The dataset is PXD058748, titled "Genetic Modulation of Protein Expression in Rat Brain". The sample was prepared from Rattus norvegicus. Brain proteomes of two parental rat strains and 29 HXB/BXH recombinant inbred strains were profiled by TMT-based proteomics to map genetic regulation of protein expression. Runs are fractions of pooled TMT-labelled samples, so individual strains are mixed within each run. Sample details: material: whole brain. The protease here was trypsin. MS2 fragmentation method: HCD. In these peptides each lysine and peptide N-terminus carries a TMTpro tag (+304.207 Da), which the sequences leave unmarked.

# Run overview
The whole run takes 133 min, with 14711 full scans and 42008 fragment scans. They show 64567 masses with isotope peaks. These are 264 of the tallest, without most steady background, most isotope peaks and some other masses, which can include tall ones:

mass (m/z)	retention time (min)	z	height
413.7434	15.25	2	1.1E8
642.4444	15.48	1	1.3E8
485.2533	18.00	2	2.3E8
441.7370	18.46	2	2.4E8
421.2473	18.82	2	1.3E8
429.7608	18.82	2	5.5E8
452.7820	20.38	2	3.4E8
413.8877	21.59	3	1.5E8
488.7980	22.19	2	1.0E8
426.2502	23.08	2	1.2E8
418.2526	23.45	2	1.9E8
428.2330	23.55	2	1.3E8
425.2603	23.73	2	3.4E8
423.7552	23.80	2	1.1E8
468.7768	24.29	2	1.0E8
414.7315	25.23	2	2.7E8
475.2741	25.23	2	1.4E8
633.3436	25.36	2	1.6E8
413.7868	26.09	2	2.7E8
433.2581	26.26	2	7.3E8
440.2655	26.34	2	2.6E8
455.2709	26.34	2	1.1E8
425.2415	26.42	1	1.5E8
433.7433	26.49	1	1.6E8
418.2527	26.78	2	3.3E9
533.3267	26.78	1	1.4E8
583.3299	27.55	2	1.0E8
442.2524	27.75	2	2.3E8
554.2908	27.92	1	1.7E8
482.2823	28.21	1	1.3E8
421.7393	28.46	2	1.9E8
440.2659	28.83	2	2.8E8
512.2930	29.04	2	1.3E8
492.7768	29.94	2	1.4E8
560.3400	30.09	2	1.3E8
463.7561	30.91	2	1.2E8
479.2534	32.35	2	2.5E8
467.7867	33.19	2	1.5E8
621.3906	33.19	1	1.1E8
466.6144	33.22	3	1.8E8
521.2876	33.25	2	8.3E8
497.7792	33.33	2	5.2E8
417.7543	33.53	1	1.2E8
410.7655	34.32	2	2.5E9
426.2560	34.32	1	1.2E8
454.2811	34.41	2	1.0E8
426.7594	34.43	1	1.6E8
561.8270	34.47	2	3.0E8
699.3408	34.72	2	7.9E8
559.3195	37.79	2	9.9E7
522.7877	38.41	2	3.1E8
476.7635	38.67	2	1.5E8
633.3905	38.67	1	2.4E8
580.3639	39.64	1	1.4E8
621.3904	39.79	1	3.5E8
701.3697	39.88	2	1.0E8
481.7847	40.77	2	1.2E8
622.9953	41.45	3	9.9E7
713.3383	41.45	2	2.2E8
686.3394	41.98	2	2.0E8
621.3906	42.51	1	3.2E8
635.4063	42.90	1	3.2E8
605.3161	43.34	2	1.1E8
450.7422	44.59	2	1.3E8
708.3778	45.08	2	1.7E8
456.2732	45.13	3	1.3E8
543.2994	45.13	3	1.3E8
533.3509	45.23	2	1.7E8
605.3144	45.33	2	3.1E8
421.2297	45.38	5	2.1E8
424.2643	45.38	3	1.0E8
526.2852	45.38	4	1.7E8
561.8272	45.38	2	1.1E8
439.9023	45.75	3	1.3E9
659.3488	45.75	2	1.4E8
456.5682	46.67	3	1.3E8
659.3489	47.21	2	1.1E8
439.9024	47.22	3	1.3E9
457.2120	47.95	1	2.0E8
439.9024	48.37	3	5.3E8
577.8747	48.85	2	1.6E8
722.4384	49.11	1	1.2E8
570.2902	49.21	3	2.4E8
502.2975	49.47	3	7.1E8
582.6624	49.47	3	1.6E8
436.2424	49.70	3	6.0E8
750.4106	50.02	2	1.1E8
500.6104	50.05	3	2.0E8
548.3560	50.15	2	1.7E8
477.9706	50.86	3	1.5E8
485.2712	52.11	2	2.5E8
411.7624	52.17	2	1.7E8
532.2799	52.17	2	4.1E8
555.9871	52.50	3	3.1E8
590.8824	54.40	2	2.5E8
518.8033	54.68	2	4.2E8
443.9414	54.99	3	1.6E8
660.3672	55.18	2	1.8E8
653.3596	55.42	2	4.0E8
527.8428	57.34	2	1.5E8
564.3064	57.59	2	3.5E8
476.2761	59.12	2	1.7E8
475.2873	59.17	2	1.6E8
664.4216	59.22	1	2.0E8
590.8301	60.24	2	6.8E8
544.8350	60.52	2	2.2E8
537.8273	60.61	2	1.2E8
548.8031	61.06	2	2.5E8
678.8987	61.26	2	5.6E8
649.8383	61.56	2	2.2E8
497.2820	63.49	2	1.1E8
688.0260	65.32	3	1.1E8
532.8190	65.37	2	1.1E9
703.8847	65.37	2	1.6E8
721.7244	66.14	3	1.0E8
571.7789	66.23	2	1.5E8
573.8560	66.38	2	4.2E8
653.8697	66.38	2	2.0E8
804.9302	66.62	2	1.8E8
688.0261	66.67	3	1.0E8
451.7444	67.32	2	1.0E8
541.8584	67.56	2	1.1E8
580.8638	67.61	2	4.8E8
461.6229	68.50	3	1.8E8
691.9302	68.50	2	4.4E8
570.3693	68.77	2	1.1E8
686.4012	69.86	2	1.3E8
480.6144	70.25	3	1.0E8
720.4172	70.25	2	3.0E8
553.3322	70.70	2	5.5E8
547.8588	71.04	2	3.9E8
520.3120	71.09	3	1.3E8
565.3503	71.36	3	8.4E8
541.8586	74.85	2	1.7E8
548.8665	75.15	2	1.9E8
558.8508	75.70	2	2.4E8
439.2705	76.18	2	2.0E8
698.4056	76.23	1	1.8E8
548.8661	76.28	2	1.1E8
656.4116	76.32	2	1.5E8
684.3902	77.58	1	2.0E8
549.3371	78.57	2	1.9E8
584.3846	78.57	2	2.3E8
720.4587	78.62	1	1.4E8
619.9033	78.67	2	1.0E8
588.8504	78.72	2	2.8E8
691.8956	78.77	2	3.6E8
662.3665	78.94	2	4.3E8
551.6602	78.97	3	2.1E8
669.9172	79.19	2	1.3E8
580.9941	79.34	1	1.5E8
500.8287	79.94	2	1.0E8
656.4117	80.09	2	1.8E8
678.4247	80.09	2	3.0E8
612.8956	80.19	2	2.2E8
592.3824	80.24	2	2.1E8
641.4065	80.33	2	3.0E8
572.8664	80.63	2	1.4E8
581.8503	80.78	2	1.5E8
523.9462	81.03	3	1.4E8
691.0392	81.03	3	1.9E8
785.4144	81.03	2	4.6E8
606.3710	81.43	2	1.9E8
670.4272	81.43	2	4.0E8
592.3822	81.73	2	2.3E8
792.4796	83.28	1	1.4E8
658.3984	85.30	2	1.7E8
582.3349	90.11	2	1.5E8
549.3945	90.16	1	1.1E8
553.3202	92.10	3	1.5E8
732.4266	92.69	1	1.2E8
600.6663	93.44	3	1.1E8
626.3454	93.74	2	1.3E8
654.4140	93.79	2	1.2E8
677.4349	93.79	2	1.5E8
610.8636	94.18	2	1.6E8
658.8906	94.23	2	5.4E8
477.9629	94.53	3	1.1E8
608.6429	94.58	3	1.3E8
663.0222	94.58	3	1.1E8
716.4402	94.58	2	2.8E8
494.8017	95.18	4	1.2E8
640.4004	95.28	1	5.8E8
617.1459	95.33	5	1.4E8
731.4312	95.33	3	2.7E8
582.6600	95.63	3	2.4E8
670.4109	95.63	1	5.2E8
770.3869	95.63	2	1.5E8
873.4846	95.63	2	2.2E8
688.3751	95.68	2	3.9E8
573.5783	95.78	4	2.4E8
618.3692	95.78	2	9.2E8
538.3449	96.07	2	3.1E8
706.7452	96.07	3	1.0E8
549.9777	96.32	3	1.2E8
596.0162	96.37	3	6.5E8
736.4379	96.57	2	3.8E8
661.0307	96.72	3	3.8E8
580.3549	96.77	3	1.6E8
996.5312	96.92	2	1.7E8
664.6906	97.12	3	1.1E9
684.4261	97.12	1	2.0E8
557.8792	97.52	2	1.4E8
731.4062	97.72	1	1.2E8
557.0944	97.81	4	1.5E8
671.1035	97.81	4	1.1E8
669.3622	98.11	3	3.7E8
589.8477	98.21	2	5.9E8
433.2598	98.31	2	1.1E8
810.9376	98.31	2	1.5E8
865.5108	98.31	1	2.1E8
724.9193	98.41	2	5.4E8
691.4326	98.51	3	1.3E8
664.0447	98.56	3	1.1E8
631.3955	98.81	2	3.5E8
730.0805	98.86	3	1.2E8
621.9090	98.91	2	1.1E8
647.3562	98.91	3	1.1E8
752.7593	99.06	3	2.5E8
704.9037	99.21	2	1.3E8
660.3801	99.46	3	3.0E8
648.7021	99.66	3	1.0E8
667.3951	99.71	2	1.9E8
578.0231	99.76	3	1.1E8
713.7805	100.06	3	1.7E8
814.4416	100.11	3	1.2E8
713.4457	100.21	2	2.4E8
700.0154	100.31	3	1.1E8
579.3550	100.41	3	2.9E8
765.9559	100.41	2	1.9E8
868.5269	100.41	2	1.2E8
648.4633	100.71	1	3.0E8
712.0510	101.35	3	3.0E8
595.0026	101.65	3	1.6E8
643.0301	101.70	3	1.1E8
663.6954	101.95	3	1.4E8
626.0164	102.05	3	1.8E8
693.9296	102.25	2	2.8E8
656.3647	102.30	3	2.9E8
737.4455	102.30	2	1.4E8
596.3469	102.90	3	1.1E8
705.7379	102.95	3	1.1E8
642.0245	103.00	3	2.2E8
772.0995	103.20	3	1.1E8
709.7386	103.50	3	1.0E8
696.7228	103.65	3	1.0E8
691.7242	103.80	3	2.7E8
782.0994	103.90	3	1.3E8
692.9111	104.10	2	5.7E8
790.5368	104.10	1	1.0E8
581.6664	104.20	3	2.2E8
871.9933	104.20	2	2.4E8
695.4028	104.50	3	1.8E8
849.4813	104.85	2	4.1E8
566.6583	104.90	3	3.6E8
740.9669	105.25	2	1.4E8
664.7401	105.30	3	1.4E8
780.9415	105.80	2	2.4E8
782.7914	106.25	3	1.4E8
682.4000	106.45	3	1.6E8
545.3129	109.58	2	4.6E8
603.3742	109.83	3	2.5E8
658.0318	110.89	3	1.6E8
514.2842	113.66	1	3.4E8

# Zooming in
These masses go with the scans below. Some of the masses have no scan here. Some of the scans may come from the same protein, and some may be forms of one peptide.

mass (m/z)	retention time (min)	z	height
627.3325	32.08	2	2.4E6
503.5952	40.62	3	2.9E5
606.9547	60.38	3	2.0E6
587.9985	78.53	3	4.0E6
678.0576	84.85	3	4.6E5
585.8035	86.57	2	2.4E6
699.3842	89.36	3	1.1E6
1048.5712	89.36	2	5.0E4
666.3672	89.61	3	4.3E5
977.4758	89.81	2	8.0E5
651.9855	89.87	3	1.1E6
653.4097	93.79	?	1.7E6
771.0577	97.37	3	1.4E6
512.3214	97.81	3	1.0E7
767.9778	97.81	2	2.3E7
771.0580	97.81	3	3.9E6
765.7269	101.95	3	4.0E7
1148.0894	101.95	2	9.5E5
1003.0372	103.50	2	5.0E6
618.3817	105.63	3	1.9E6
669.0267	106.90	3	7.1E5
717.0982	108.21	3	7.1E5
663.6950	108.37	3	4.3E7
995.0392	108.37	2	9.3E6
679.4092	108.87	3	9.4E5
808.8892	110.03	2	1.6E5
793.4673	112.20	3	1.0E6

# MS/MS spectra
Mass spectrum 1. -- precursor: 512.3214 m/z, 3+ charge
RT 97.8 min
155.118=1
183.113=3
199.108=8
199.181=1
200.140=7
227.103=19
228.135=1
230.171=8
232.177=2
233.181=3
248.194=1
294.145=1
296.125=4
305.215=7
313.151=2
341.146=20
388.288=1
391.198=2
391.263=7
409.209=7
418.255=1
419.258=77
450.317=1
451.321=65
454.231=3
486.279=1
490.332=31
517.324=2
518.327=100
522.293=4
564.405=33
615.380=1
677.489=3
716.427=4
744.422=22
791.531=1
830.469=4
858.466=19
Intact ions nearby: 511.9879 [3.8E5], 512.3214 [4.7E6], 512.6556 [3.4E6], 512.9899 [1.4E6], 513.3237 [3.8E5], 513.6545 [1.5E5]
Proposed sequence: NVPENLLK (confidence 0.99)
From: Aminoacyl tRNA synthase complex-interacting multifunctional protein 2 (Aimp2, Q32PX2)
Peak labels:
- y1, 451.321
- y2, 564.405
- y3, 677.489
- y4, 791.531
- b1, 419.258
- b2, 518.327
- b3, 615.380
- b4, 744.422
- b5, 858.466
- a1, 391.263
- a2, 490.332
- a4, 716.427
- a5, 830.469
- internal PE-28, 199.108
- internal NL-28, 200.140
- internal PE, 227.103
- internal NL, 228.135
- internal PEN, 341.146
- internal PENL, 454.231
- cleaved tag, 305.215

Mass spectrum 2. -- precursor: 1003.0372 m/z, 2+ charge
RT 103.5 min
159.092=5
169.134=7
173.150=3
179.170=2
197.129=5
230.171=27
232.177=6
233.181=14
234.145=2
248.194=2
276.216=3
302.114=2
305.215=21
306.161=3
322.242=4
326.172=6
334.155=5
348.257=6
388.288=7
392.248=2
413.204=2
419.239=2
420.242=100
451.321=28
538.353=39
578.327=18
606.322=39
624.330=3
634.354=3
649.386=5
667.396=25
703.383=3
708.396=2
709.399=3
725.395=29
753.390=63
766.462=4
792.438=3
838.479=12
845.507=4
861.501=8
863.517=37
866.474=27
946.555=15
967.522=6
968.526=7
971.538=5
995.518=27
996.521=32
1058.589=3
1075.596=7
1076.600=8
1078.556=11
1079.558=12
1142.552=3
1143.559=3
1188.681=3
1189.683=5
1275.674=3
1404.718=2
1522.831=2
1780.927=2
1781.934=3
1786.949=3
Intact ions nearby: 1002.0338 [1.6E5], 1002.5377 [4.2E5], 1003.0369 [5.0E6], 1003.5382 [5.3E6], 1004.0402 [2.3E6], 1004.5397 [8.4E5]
Proposed sequence: DWFIEM(ox)PVESK (confidence 0.99)
From: Microtubule-associated protein 2 (Map2, P15146)
Peak labels:
- y1, 451.321
- y2, 538.353
- y3, 667.396
- y4, 766.462
- y5, 863.517
- b1, 420.242
- b2, 606.322
- b3, 753.390
- b4, 866.474
- b5, 995.518
- b6, 1142.552
- y3-18, 649.386
- y5-18, 845.507
- y6-64, 946.555
- y7-64, 1075.596
- y8-64, 1188.681
- b6-64, 1078.556
- a1, 392.248
- a2, 578.327
- a3, 725.395
- a4, 838.479
- a5, 967.522
- internal PV-28, 169.134
- internal PV, 197.129
- internal WF-28, 306.161
- internal PVE, 326.172
- internal WF, 334.155
- internal PVES, 413.204
- Imm-W, 159.092
- cleaved tag, 305.215
- a5 13C, 968.526
- b5 13C, 996.521
- y7-64 13C, 1076.600
- b6-64 13C, 1079.558
- b6 13C, 1143.559
- y8-64 13C, 1189.683

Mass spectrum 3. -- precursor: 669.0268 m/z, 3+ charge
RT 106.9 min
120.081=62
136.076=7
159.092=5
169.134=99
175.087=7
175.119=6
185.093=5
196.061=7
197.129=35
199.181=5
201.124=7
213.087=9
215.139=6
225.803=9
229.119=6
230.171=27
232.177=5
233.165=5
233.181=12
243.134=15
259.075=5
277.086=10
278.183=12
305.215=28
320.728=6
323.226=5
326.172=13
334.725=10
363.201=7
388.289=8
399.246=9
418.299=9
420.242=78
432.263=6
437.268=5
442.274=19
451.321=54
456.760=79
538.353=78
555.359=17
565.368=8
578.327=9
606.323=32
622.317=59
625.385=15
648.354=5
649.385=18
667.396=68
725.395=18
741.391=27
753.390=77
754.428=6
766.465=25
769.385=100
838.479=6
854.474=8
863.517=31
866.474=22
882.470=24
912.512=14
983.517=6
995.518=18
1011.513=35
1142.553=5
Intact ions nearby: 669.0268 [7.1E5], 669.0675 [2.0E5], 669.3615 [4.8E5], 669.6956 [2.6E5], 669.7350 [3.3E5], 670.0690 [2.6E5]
The same neutral mass as scan 2, at another charge, but 3 min later. Shared peaks include that scan's b4, b5, b6, y1, y2, y3, y4 and y5.
Proposed sequence: DWFIEM(ox)PVESK (confidence 0.98)
From: Microtubule-associated protein 2 (Map2, P15146)
Peak labels:
- y1, 451.321
- y2, 538.353
- y3, 667.396
- y4, 766.465
- y5, 863.517
- y5^2+, 432.263
- b1, 420.242
- b2, 606.323
- b3, 753.390
- b4, 866.474
- b5, 995.518
- b6, 1142.553
- y3-18, 649.385
- a2, 578.327
- a3, 725.395
- a4, 838.479
- internal PV-28, 169.134
- internal PV, 197.129
- internal VE-28, 201.124
- internal IE-28, 215.139
- internal VE, 229.119
- internal IE, 243.134
- internal EM(ox)-18, 259.075
- internal EM(ox), 277.086
- internal PVE, 326.172
- Imm-F, 120.081
- Imm-W, 159.092
- cleaved tag, 305.215

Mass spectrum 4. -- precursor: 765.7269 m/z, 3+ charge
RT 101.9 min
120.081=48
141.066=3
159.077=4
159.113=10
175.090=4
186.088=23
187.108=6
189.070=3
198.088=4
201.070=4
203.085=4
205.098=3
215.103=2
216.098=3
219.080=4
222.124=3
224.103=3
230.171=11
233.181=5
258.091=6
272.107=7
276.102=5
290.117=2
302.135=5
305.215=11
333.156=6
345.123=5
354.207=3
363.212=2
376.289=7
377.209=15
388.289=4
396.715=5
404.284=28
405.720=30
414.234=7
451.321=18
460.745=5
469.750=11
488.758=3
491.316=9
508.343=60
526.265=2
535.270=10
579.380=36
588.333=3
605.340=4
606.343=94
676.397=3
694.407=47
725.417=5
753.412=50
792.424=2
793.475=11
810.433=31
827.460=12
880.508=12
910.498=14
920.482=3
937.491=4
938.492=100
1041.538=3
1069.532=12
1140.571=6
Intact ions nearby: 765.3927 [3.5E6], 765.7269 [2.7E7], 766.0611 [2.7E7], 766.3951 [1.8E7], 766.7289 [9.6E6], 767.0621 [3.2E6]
Proposed sequence: VSDFGQMASGMSVDAGK (confidence 0.99)
From: Microtubule-associated protein 2 (Map2, P15146)
Peak labels:
- y1, 451.321
- y2, 508.343
- y3, 579.380
- y4, 694.407
- y5, 793.475
- y6, 880.508
- b1, 404.284
- b2, 491.316
- b3, 606.343
- b4, 753.412
- b5, 810.433
- b6, 938.492
- b7, 1069.532
- b8, 1140.571
- y4-18, 676.397
- b3-18, 588.333
- b5-18, 792.424
- b6-18, 920.482
- a1, 376.289
- a4, 725.417
- a6, 910.498
- a7, 1041.538
- internal AS-18, 141.066
- internal AS, 159.077
- internal SV-28, 159.113
- internal MA-28, 175.090
- internal GQ, 186.088
- internal SV, 187.108
- internal GM, 189.070
- internal ASG-18, 198.088
- internal MS-18, 201.070
- internal MA, 203.085
- internal FG, 205.098
- internal VD, 215.103
- internal ASG, 216.098
- internal MS, 219.080
- internal SGM-18, 258.091
- internal MAS-18, 272.107
- internal SGM, 276.102
- internal MAS, 290.117
- internal SVD, 302.135
- internal FGQ, 333.156
- Imm-F, 120.081
- cleaved tag, 305.215

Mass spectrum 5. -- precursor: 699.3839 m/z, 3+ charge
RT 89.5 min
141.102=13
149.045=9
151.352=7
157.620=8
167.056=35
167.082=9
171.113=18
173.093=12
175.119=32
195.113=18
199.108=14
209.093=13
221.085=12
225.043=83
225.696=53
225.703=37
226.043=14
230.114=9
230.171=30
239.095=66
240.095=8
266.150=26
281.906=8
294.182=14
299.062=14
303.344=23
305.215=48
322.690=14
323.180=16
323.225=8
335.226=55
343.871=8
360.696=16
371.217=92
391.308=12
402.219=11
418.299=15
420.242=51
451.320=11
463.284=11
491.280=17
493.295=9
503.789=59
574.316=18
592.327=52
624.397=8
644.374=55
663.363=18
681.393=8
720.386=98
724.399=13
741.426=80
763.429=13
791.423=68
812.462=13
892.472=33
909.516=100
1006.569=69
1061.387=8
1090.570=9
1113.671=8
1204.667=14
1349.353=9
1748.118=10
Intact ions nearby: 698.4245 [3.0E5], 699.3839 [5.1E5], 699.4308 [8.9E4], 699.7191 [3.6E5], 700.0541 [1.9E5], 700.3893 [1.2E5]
Proposed sequence: DATAGATPTPPAPPVSSVR (confidence 0.99)
From: Junction mediating and regulatory protein, p53 cofactor (Jmy, M0R8J3)
Peak labels:
- y1, 175.119
- y6, 644.374
- y6^2+, 322.690
- y7, 741.426
- y7^2+, 371.217
- y8, 812.462
- y9, 909.516
- y10, 1006.569
- y10^2+, 503.789
- y12, 1204.667
- b1, 420.242
- b2, 491.280
- b3, 592.327
- b4, 663.363
- b5, 720.386
- b6, 791.423
- b7, 892.472
- b9, 1090.570
- y7-17, 724.399
- b3-18, 574.316
- a2, 463.284
- a6, 763.429
- internal TP-28, 171.113
- internal AT, 173.093
- internal PP, 195.113
- internal TP, 199.108
- internal TAG, 230.114
- internal PPA, 266.150
- internal PPV, 294.182
- cleaved tag, 305.215

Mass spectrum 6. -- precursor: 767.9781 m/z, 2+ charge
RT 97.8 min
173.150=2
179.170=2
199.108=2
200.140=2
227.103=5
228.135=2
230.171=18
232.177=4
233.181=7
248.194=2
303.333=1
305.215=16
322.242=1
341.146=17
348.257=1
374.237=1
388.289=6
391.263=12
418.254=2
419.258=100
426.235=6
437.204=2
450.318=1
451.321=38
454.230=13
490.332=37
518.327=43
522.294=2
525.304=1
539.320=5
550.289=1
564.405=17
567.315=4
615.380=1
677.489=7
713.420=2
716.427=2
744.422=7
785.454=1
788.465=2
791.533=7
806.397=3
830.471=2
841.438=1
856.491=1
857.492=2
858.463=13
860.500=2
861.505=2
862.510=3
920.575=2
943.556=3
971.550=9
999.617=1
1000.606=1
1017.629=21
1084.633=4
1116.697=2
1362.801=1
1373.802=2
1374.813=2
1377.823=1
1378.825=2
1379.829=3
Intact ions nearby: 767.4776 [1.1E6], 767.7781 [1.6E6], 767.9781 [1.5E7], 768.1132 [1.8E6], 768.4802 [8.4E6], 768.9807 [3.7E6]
Same neutral mass as scan 1, at another charge and at about the same time. Recurring here: scan 1's b2, b3, b4, b5, y1, y2, y3 and y4.
Proposed sequence: NVPENLLK (confidence 0.99)
From: Aminoacyl tRNA synthase complex-interacting multifunctional protein 2 (Aimp2, Q32PX2)
Peak labels:
- y1, 451.321
- y2, 564.405
- y3, 677.489
- y4, 791.533
- y5, 920.575
- y6, 1017.629
- y7, 1116.697
- b1, 419.258
- b2, 518.327
- b3, 615.380
- b4, 744.422
- b5, 858.463
- b6, 971.550
- b7, 1084.633
- y6-18, 999.617
- y6-17, 1000.606
- b5-17, 841.438
- a1, 391.263
- a2, 490.332
- a4, 716.427
- a5, 830.471
- a6, 943.556
- internal PE-28, 199.108
- internal NL-28, 200.140
- internal PE, 227.103
- internal NL, 228.135
- internal PEN, 341.146
- internal PENL, 454.230
- internal PENLL, 567.315
- cleaved tag, 305.215

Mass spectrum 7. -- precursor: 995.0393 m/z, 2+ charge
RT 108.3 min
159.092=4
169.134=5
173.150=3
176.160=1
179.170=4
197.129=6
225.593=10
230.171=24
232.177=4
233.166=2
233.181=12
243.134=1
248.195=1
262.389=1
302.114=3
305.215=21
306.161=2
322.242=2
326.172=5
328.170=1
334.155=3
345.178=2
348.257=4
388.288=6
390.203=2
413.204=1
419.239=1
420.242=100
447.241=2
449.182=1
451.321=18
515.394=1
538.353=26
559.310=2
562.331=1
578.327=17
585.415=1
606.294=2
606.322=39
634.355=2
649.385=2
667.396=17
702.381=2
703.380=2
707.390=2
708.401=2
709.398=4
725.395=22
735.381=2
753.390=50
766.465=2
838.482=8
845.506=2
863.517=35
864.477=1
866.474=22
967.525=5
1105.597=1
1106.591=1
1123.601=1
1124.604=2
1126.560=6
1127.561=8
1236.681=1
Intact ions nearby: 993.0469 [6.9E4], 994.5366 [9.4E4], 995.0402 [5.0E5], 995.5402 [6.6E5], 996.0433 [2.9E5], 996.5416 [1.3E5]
Compared with scan 3, the neutral mass is about 15.99 Da lighter. Recurring here: scan 3's b2, b3, b4, y1, y2, y3, y4 and y5. Moved by the same mass: scan 3's b6 to 1126.560.
Proposed sequence: DWFIEMPVESK (confidence 0.99)
From: Microtubule-associated protein 2 (Map2, P15146)
Peak labels:
- y1, 451.321
- y2, 538.353
- y3, 667.396
- y4, 766.465
- y5, 863.517
- y7, 1123.601
- y8, 1236.681
- b1, 420.242
- b2, 606.322
- b3, 753.390
- b4, 866.474
- b6, 1126.560
- y3-18, 649.385
- y5-18, 845.506
- y7-18, 1105.597
- b3-18, 735.381
- a2, 578.327
- a3, 725.395
- a4, 838.482
- internal PV-28, 169.134
- internal PV, 197.129
- internal IE, 243.134
- internal WF-28, 306.161
- internal PVE, 326.172
- internal MPV, 328.170
- internal WF, 334.155
- internal FIE, 390.203
- internal PVES, 413.204
- internal WFI, 447.241
- Imm-W, 159.092
- cleaved tag, 305.215
- y7-18 13C, 1106.591
- y7 13C, 1124.604
- b6 13C, 1127.561

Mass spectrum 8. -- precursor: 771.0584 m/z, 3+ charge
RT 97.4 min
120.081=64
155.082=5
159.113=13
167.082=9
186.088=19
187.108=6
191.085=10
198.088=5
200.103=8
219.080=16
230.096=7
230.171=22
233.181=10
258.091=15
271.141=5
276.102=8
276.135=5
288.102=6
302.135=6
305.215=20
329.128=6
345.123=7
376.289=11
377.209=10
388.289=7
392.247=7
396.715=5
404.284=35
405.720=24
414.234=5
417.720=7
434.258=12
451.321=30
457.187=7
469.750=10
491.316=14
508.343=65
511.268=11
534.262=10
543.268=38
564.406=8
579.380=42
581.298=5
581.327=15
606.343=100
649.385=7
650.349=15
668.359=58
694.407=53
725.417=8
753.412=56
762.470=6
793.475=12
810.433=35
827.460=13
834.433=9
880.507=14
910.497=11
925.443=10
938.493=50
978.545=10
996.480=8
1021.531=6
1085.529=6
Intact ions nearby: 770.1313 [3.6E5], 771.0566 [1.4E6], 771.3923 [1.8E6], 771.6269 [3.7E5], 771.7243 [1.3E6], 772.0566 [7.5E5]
Against scan 4, the neutral mass is about 15.99 Da heavier. The peaks in common include scan 4's b5, b6, y1, y2, y3, y4, y5 and y6. Shifted by that mass: scan 4's b7 to 1085.529.
Proposed sequence: VSDFGQM(ox)ASGMSVDAGK (confidence 0.98)
From: Microtubule-associated protein 2 (Map2, P15146)
Peak labels:
- y1, 451.321
- y2, 508.343
- y3, 579.380
- y4, 694.407
- y5, 793.475
- y6, 880.507
- b1, 404.284
- b2, 491.316
- b3, 606.343
- b4, 753.412
- b5, 810.433
- b6, 938.493
- b7, 1085.529
- b7-64, 1021.531
- a1, 376.289
- a4, 725.417
- a6, 910.497
- internal SV-28, 159.113
- internal GQ, 186.088
- internal SV, 187.108
- internal M(ox)A-28, 191.085
- internal M(ox)A, 219.080
- internal QM(ox), 276.102
- internal SVD, 302.135
- Imm-F, 120.081
- cleaved tag, 305.215

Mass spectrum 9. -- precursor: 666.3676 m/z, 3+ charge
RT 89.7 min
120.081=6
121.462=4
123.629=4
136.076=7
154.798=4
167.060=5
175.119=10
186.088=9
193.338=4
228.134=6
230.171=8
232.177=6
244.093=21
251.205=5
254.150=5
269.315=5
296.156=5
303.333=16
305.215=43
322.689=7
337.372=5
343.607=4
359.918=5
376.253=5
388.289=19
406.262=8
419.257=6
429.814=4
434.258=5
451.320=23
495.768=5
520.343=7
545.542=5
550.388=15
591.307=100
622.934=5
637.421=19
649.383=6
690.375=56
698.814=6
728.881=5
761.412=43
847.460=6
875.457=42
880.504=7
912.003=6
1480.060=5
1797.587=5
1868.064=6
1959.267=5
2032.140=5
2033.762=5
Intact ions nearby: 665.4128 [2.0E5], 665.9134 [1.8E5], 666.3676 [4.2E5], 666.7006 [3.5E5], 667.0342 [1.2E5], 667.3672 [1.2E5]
Proposed sequence: NGDVANLENESKV (confidence 0.99)
From: G protein-activated inward rectifier potassium channel 2 (Kcnj6, P48550)
Peak labels:
- y2, 550.388
- y3, 637.421
- y5, 880.504
- b1, 419.257
- b3, 591.307
- b4, 690.375
- b5, 761.412
- b6, 875.457
- a6, 847.460
- internal AN, 186.088
- internal NL, 228.134
- internal EN, 244.093
- internal SK, 520.343
- internal ESK, 649.383
- cleaved tag, 305.215

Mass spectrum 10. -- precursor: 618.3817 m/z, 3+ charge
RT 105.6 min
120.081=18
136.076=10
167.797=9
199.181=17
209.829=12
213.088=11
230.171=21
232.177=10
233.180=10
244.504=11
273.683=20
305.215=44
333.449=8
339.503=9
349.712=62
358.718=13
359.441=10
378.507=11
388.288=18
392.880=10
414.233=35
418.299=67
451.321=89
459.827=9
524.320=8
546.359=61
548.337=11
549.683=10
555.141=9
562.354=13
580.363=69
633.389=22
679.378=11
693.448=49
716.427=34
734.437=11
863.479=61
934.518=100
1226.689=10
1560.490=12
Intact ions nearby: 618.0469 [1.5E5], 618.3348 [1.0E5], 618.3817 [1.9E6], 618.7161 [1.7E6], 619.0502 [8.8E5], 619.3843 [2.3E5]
Proposed sequence: LQSTEALLLEK (confidence 0.99)
From: Myosin phosphatase Rho interacting protein (Mprip, A0A0G2JUR5)
Peak labels:
- y1, 451.321
- y2, 580.363
- y3, 693.448
- b1, 418.299
- b2, 546.359
- b3, 633.389
- b4, 734.437
- b5, 863.479
- b6, 934.518
- y2-18, 562.354
- b4-18, 716.427
- cleaved tag, 305.215

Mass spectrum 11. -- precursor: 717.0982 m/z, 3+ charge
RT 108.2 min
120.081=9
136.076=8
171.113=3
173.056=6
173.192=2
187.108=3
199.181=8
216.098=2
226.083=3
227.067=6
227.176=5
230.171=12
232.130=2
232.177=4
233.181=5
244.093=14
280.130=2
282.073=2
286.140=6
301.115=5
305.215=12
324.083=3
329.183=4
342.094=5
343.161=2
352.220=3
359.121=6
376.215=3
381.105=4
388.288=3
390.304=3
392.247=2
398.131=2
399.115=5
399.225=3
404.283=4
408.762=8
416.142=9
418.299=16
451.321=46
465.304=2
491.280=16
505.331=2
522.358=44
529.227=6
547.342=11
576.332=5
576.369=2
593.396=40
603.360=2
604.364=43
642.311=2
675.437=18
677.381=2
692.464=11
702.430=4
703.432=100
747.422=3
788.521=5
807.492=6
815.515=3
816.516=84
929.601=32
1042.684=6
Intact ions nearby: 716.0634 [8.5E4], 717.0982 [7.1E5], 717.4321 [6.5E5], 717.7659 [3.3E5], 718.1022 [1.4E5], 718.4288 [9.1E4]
Proposed sequence: LEGVILLGDQDVAAK (confidence 0.99)
From: AHNAK nucleoprotein 2 (Ahnak2, A0A8I6AAE1)
Peak labels:
- y1, 451.321
- y2, 522.358
- y3, 593.396
- y4, 692.464
- y5, 807.492
- b1, 418.299
- b2, 547.342
- b3, 604.364
- b4, 703.432
- b5, 816.516
- b6, 929.601
- b7, 1042.684
- y2-17, 505.331
- y4-17, 675.437
- a1, 390.304
- a3, 576.369
- a5, 788.521
- internal LG, 171.113
- internal GD, 173.056
- internal IL-28, 199.181
- internal DQ-28, 216.098
- internal IL, 227.176
- internal DQ, 244.093
- internal EGV, 286.140
- internal GDQ, 301.115
- internal QDV, 343.161
- internal DQD, 359.121
- internal EGVI, 399.225
- internal GDQD, 416.142
- cleaved tag, 305.215

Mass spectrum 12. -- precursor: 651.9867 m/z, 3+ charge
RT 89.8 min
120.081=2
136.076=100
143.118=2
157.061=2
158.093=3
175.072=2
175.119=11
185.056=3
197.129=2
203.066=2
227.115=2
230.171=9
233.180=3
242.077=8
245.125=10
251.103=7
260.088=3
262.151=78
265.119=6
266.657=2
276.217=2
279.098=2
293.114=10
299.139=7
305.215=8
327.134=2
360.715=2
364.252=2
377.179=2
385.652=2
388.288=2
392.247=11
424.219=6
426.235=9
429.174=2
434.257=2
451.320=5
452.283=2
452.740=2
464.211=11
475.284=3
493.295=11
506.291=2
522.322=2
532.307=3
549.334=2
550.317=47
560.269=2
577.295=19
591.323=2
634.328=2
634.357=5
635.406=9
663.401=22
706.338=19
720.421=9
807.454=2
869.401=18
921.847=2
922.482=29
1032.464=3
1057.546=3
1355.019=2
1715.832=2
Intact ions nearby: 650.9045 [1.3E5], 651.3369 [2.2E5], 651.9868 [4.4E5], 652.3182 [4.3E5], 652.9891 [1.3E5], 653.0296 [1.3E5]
Proposed sequence: STGLGSDYYELSDSR (confidence 0.99)
From: Microtubule-associated protein 2 (Map2, P15146)
Peak labels:
- y1, 175.119
- y2, 262.151
- y3, 377.179
- y4, 464.211
- y5, 577.295
- y6, 706.338
- y7, 869.401
- y8, 1032.464
- b1, 392.247
- b2, 493.295
- b3, 550.317
- b4, 663.401
- b5, 720.421
- b6, 807.454
- b7, 922.482
- y1-17, 158.093
- y2-17, 245.125
- y5-17, 560.269
- b2-18, 475.284
- b3-18, 532.307
- a1, 364.252
- a3, 522.322
- a4, 635.406
- internal SD-28, 175.072
- internal SD-18, 185.056
- internal SD, 203.066
- internal GSD-18, 242.077
- internal DY-28, 251.103
- internal GSD, 260.088
- internal YE-28, 265.119
- internal DY, 279.098
- internal YE, 293.114
- internal YY-28, 299.139
- internal YY, 327.134
- Imm-Y, 136.076
- cleaved tag, 305.215

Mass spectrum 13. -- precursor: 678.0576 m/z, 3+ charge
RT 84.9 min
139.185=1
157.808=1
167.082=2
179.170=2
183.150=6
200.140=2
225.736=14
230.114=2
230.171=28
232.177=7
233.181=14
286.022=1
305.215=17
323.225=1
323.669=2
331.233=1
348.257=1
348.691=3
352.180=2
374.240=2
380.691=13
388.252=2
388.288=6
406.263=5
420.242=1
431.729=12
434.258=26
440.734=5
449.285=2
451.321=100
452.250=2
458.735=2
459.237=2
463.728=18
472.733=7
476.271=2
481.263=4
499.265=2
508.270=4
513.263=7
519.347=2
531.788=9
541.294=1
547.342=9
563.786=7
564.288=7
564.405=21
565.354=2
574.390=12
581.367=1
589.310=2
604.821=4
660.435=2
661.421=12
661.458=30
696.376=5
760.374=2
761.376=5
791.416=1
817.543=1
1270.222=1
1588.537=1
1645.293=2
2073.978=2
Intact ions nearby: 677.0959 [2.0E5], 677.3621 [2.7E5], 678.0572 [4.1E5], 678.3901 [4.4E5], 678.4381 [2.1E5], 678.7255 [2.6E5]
Proposed sequence: M(ox)HGGGPSVTAGVPLK (confidence 0.99)
From: Monofunctional C1-tetrahydrofolate synthase, mitochondrial (Mthfd1l, B2GUZ3)
Peak labels:
- y1, 451.321
- y2, 564.405
- y3, 661.458
- y3^2+, 331.233
- y5, 817.543
- b1, 452.250
- b2, 589.310
- b3^2+, 323.669
- b4^2+, 352.180
- b5, 760.374
- b5^2+, 380.691
- b7^2+, 472.733
- b5-64, 696.376
- b7-18^2+, 463.728
- b8-18^2+, 513.263
- b9-18^2+, 563.786
- internal TAG, 230.114
- cleaved tag, 305.215
- b9-18^2+ 13C, 564.288

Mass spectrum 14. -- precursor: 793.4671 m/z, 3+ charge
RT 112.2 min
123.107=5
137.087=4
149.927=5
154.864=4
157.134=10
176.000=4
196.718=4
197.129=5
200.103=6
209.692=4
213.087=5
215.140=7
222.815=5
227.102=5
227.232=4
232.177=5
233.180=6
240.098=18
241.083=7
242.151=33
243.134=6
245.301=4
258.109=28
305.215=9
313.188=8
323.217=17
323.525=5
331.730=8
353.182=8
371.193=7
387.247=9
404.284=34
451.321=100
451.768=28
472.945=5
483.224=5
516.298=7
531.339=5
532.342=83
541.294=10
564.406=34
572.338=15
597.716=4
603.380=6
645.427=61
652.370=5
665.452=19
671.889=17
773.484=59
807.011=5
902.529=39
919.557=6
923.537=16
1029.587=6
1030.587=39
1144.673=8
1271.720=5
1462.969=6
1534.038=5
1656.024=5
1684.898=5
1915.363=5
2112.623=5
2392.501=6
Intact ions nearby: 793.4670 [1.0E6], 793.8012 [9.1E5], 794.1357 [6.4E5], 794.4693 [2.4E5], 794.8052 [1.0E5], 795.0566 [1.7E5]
Proposed sequence: VQLQEQLQALEETLK (confidence 0.99)
From: Nuclear mitotic apparatus protein 1 (Numa1, F1LW91)
Peak labels:
- y1, 451.321
- y2, 564.406
- y3, 665.452
- y5, 923.537
- b1, 404.284
- b2, 532.342
- b3, 645.427
- b4, 773.484
- b5, 902.529
- b6, 1030.587
- b8, 1271.720
- internal TL-18, 197.129
- internal QA, 200.103
- internal TL, 215.140
- internal QE-18, 240.098
- internal QL, 242.151
- internal LE, 243.134
- internal QE, 258.109
- internal LQA, 313.188
- internal LQE-18, 353.182
- internal LQE, 371.193
- cleaved tag, 305.215

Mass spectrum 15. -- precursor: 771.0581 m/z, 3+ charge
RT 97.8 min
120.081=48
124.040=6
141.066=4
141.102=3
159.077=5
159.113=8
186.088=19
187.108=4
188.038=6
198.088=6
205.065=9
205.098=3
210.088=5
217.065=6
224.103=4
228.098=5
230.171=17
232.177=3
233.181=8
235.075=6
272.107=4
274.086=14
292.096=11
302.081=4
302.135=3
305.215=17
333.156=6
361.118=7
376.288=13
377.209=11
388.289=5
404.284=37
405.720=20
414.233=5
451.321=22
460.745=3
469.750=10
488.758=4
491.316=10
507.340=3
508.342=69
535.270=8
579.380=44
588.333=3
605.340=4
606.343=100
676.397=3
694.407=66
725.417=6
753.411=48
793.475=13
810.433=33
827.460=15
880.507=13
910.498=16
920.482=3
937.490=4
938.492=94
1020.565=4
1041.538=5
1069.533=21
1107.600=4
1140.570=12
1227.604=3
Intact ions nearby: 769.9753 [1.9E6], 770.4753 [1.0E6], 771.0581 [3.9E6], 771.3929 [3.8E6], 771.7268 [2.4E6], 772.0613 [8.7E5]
The same precursor as scan 8 and at about the same time. A modification may sit on another residue here, which would move the fragments between the two sites. The peaks in common include scan 8's b5, b6, y1, y2, y3, y4, y5 and y6.
Proposed sequence: VSDFGQMASGM(ox)SVDAGK (confidence 0.99)
From: Microtubule-associated protein 2 (Map2, P15146)
Peak labels:
- y1, 451.321
- y2, 508.342
- y3, 579.380
- y4, 694.407
- y5, 793.475
- y6, 880.507
- b1, 404.284
- b2, 491.316
- b3, 606.343
- b4, 753.411
- b5, 810.433
- b6, 938.492
- b7, 1069.533
- b8, 1140.570
- b9, 1227.604
- y4-18, 676.397
- y8-64, 1020.565
- y9-64, 1107.600
- b3-18, 588.333
- b6-18, 920.482
- a1, 376.288
- a4, 725.417
- a6, 910.498
- a7, 1041.538
- internal AS-18, 141.066
- internal AS, 159.077
- internal SV-28, 159.113
- internal GQ, 186.088
- internal SV, 187.108
- internal GM(ox), 205.065
- internal FG, 205.098
- internal M(ox)S-18, 217.065
- internal M(ox)S, 235.075
- internal SGM(ox)-18, 274.086
- internal SGM(ox), 292.096
- internal SVD, 302.135
- internal FGQ, 333.156
- Imm-F, 120.081
- cleaved tag, 305.215

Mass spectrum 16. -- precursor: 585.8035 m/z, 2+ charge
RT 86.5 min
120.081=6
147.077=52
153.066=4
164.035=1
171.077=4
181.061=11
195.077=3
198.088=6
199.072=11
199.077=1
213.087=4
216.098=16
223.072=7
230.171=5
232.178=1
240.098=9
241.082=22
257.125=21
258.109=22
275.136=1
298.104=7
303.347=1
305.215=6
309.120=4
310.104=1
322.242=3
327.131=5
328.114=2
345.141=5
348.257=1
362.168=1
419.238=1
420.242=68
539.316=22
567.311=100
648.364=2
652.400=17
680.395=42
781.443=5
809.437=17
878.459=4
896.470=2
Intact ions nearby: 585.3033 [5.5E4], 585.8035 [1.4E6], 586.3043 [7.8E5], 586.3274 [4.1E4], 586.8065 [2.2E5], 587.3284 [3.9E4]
Proposed sequence: DFLESQQ (confidence 0.99)
From: Cochlin (Coch, A0ABK0LJ20)
Peak labels:
- y1, 147.077
- y2, 275.136
- y3, 362.168
- b1, 420.242
- b2, 567.311
- b3, 680.395
- b4, 809.437
- b5, 896.470
- y2-18, 257.125
- y2-17, 258.109
- y3-17, 345.141
- b5-18, 878.459
- a2, 539.316
- a3, 652.400
- a4, 781.443
- internal SQ-18, 198.088
- internal SQ, 216.098
- Imm-F, 120.081
- cleaved tag, 305.215

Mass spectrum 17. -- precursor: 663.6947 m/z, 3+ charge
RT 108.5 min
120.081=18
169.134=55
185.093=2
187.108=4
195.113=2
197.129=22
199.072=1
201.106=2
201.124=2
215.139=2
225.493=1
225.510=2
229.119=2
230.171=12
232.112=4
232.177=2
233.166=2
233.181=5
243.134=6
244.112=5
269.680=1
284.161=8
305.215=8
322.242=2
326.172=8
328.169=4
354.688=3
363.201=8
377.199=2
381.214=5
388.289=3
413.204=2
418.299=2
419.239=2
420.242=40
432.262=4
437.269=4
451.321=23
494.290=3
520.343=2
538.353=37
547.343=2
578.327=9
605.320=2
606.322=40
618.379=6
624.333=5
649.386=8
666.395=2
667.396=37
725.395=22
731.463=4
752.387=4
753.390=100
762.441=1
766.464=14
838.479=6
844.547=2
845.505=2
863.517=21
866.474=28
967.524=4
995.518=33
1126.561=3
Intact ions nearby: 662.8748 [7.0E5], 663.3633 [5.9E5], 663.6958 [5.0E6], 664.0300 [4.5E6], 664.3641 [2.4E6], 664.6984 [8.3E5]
The same neutral mass as scan 7, at another charge and at about the same time. Recurring here: that scan's b3, b4, b6, y1, y2, y3, y4 and y5.
Proposed sequence: DWFIEMPVESK (confidence 0.99)
From: Microtubule-associated protein 2 (Map2, P15146)
Peak labels:
- y1, 451.321
- y2, 538.353
- y2^2+, 269.680
- y3, 667.396
- y4, 766.464
- y5, 863.517
- y5^2+, 432.262
- b1, 420.242
- b2, 606.322
- b3, 753.390
- b4, 866.474
- b5, 995.518
- b6, 1126.561
- y2-18, 520.343
- y3-18, 649.386
- y5-18, 845.505
- a2, 578.327
- a3, 725.395
- a4, 838.479
- a5, 967.524
- internal PV-28, 169.134
- internal PV, 197.129
- internal VE-28, 201.124
- internal IE-28, 215.139
- internal VE, 229.119
- internal IE, 243.134
- internal PVE, 326.172
- internal MPV, 328.169
- internal PVES, 413.204
- Imm-F, 120.081
- cleaved tag, 305.215

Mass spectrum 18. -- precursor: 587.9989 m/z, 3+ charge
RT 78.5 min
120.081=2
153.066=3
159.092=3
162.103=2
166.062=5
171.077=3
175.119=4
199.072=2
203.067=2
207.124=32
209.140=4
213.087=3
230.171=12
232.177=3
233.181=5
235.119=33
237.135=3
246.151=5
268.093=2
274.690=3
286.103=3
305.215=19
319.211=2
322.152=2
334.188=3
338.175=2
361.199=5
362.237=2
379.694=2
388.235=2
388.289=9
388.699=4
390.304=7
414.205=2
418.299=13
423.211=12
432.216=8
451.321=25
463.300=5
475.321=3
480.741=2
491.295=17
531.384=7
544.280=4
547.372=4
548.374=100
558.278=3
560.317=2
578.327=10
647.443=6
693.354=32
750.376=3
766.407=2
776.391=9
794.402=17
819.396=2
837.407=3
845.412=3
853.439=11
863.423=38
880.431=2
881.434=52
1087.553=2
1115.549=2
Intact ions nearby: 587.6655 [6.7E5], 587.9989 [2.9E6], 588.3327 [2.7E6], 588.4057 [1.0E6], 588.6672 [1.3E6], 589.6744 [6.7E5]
Proposed sequence: WSDTSPHVPK (confidence 0.99)
From: Plasminogen (Plg, Q01177)
Peak labels:
- y1, 451.321
- y2, 548.374
- y2^2+, 274.690
- y3, 647.443
- b1, 491.295
- b2, 578.327
- b3, 693.354
- b4, 794.402
- b5, 881.434
- b7, 1115.549
- b7^2+, 558.278
- b2-18, 560.317
- b4-18, 776.391
- b5-18, 863.423
- a1, 463.300
- a4, 766.407
- a5, 853.439
- a7, 1087.553
- internal SD, 203.067
- internal PH-28, 207.124
- internal HV-28, 209.140
- internal PH, 235.119
- internal HV, 237.135
- internal SPH, 322.152
- internal PHV, 334.188
- Imm-W, 159.092
- cleaved tag, 305.215

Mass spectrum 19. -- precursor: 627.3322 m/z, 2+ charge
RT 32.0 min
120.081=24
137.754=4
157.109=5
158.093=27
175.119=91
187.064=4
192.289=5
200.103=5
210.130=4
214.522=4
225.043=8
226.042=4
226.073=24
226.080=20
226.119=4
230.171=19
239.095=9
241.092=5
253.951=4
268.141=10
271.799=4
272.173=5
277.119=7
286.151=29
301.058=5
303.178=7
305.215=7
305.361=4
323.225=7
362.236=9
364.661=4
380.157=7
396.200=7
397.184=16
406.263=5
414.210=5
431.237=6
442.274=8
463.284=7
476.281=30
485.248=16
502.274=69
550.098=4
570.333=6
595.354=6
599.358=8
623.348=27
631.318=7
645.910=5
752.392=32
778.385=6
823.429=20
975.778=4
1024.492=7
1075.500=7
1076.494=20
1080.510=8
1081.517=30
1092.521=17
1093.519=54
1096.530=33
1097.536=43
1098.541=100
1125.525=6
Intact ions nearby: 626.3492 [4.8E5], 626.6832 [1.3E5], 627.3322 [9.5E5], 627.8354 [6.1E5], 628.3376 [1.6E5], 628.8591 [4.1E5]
Proposed sequence: GNFEAQQR (confidence 0.99)
From: Hermansky-Pudlak syndrome 5 protein homolog (Saa4, Q7TMC3)
Peak labels:
- y1, 175.119
- y2, 303.178
- y3, 431.237
- y4, 502.274
- y5, 631.318
- y6, 778.385
- b1, 362.236
- b2, 476.281
- b3, 623.348
- b4, 752.392
- b5, 823.429
- y1-18, 157.109
- y1-17, 158.093
- y2-17, 286.151
- y3-17, 414.210
- y4-17, 485.248
- a3, 595.354
- internal AQ, 200.103
- internal FE, 277.119
- Imm-F, 120.081
- cleaved tag, 305.215

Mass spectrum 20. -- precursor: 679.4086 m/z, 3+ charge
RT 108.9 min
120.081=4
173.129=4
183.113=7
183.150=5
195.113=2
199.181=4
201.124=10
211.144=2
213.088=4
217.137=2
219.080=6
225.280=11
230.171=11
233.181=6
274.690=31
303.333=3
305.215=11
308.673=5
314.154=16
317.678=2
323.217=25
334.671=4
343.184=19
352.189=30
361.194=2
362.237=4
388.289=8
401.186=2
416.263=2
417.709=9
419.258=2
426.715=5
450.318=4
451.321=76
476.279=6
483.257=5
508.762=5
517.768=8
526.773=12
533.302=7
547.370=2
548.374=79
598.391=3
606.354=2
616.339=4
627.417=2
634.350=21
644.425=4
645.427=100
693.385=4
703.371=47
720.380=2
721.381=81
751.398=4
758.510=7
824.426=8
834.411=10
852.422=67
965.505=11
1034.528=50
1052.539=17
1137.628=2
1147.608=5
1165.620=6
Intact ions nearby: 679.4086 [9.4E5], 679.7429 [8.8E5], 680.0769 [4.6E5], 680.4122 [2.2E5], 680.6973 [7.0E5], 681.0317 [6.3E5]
Proposed sequence: GNGTSMISLIIPPK (confidence 0.99)
From: Eukaryotic peptide chain release factor subunit 1 (Etf1, Q5U2Q7)
Peak labels:
- y1, 451.321
- y2, 548.374
- y2^2+, 274.690
- y3, 645.427
- y3^2+, 323.217
- y4, 758.510
- b1, 362.237
- b2, 476.279
- b3, 533.302
- b4, 634.350
- b5, 721.381
- b6, 852.422
- b7, 965.505
- b8, 1052.539
- b9, 1165.620
- y3-18, 627.417
- b4-18, 616.339
- b5-18, 703.371
- b6-18, 834.411
- b8-18, 1034.528
- b9-18, 1147.608
- a4, 606.354
- a5, 693.385
- a6, 824.426
- a9, 1137.628
- internal IS-28, 173.129
- internal IS-18, 183.113
- internal IP-28, 183.150
- internal PP, 195.113
- internal IS, 201.124
- internal IP, 211.144
- internal SM, 219.080
- cleaved tag, 305.215

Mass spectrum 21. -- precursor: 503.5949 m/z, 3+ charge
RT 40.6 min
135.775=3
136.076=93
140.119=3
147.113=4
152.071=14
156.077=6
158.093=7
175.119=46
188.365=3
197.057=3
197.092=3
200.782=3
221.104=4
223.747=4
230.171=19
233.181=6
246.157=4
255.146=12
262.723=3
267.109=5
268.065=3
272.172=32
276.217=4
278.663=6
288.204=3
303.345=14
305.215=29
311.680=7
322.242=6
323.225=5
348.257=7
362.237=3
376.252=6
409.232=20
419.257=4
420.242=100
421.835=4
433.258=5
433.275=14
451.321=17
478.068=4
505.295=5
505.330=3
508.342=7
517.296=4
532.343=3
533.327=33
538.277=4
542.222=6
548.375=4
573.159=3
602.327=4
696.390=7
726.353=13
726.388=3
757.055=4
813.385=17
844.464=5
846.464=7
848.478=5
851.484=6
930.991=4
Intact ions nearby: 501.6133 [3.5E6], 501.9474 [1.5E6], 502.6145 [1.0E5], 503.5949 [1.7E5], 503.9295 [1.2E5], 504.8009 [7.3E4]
Proposed sequence: DLYSSTEHPR (confidence 0.99)
From: Dynein 2 intermediate chain 1 (Dync2i1, A0A0G2K1X3)
Peak labels:
- y1, 175.119
- y2, 272.172
- y3, 409.232
- y4, 538.277
- y6, 726.353
- y7, 813.385
- b1, 420.242
- b2, 533.327
- b3, 696.390
- y1-17, 158.093
- y2-17, 255.146
- a2, 505.330
- internal EH, 267.109
- Imm-Y, 136.076
- cleaved tag, 305.215

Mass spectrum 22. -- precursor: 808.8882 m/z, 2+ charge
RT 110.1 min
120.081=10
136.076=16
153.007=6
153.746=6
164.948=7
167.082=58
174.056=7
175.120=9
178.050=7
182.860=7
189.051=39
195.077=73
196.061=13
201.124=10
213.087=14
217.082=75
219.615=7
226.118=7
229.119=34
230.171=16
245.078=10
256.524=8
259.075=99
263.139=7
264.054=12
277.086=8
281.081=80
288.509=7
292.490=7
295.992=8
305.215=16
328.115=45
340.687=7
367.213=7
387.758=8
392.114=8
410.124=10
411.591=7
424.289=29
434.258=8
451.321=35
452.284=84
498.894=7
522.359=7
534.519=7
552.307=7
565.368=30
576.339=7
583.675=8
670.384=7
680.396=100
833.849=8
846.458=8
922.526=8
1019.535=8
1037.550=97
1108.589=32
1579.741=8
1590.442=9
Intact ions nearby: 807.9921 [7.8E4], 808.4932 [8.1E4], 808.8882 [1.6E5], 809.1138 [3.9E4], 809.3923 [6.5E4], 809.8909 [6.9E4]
Proposed sequence: FLDELDAVEM(ox)D (confidence 0.99)
From: DNA-directed RNA polymerases I and III subunit RPAC1 (Polr1c, A6JIS7)
Peak labels:
- y2, 281.081
- y3, 410.124
- b1, 452.284
- b2, 565.368
- b3, 680.396
- b5, 922.526
- b6, 1037.550
- b7, 1108.589
- y2-64, 217.082
- y3-18, 392.114
- b6-18, 1019.535
- a1, 424.289
- Imm-F, 120.081
- cleaved tag, 305.215

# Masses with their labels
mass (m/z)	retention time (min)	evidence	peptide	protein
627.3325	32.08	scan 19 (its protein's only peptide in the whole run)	GNFEAQQR	Saa4 (rests on one peptide)
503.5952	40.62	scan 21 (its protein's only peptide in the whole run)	DLYSSTEHPR	Dync2i1 (rests on one peptide)
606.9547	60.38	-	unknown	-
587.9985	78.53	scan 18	WSDTSPHVPK	Plg
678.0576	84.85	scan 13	M(ox)HGGGPSVTAGVPLK	Mthfd1l
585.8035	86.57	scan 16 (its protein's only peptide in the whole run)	DFLESQQ	Coch (rests on one peptide)
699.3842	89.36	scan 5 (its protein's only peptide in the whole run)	DATAGATPTPPAPPVSSVR	Jmy (rests on one peptide)
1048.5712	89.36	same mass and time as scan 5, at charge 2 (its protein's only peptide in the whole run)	DATAGATPTPPAPPVSSVR	Jmy (rests on one peptide)
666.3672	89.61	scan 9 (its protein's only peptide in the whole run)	NGDVANLENESKV	Kcnj6 (rests on one peptide)
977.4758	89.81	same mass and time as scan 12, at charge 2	STGLGSDYYELSDSR	Map2
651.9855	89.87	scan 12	STGLGSDYYELSDSR	Map2
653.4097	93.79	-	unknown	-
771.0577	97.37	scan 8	VSDFGQM(ox)ASGMSVDAGK	Map2
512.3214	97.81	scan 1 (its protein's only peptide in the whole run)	NVPENLLK	Aimp2 (rests on one peptide)
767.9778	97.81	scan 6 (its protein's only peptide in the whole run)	NVPENLLK	Aimp2 (rests on one peptide)
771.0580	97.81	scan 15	VSDFGQMASGM(ox)SVDAGK	Map2
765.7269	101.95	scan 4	VSDFGQMASGMSVDAGK	Map2
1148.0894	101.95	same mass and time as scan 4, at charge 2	VSDFGQMASGMSVDAGK	Map2
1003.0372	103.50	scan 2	DWFIEM(ox)PVESK	Map2
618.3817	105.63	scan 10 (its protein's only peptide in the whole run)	LQSTEALLLEK	Mprip (rests on one peptide)
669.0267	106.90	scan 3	DWFIEM(ox)PVESK	Map2
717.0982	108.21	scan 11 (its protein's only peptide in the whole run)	LEGVILLGDQDVAAK	Ahnak2 (rests on one peptide)
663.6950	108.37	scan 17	DWFIEMPVESK	Map2
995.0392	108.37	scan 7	DWFIEMPVESK	Map2
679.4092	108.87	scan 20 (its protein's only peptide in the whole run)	GNGTSMISLIIPPK	Etf1 (rests on one peptide)
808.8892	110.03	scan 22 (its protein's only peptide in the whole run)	FLDELDAVEM(ox)D	Polr1c (rests on one peptide)
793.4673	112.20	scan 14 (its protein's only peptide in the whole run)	VQLQEQLQALEETLK	Numa1 (rests on one peptide)

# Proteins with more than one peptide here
- Scans 2, 3, 4, 7, 8, 12, 15 and 17: 3 peptides of Microtubule-associated protein 2 (Map2, P15146). These scans cover residues 264-274, 585-599 and 1057-1073 of its 1861 residues.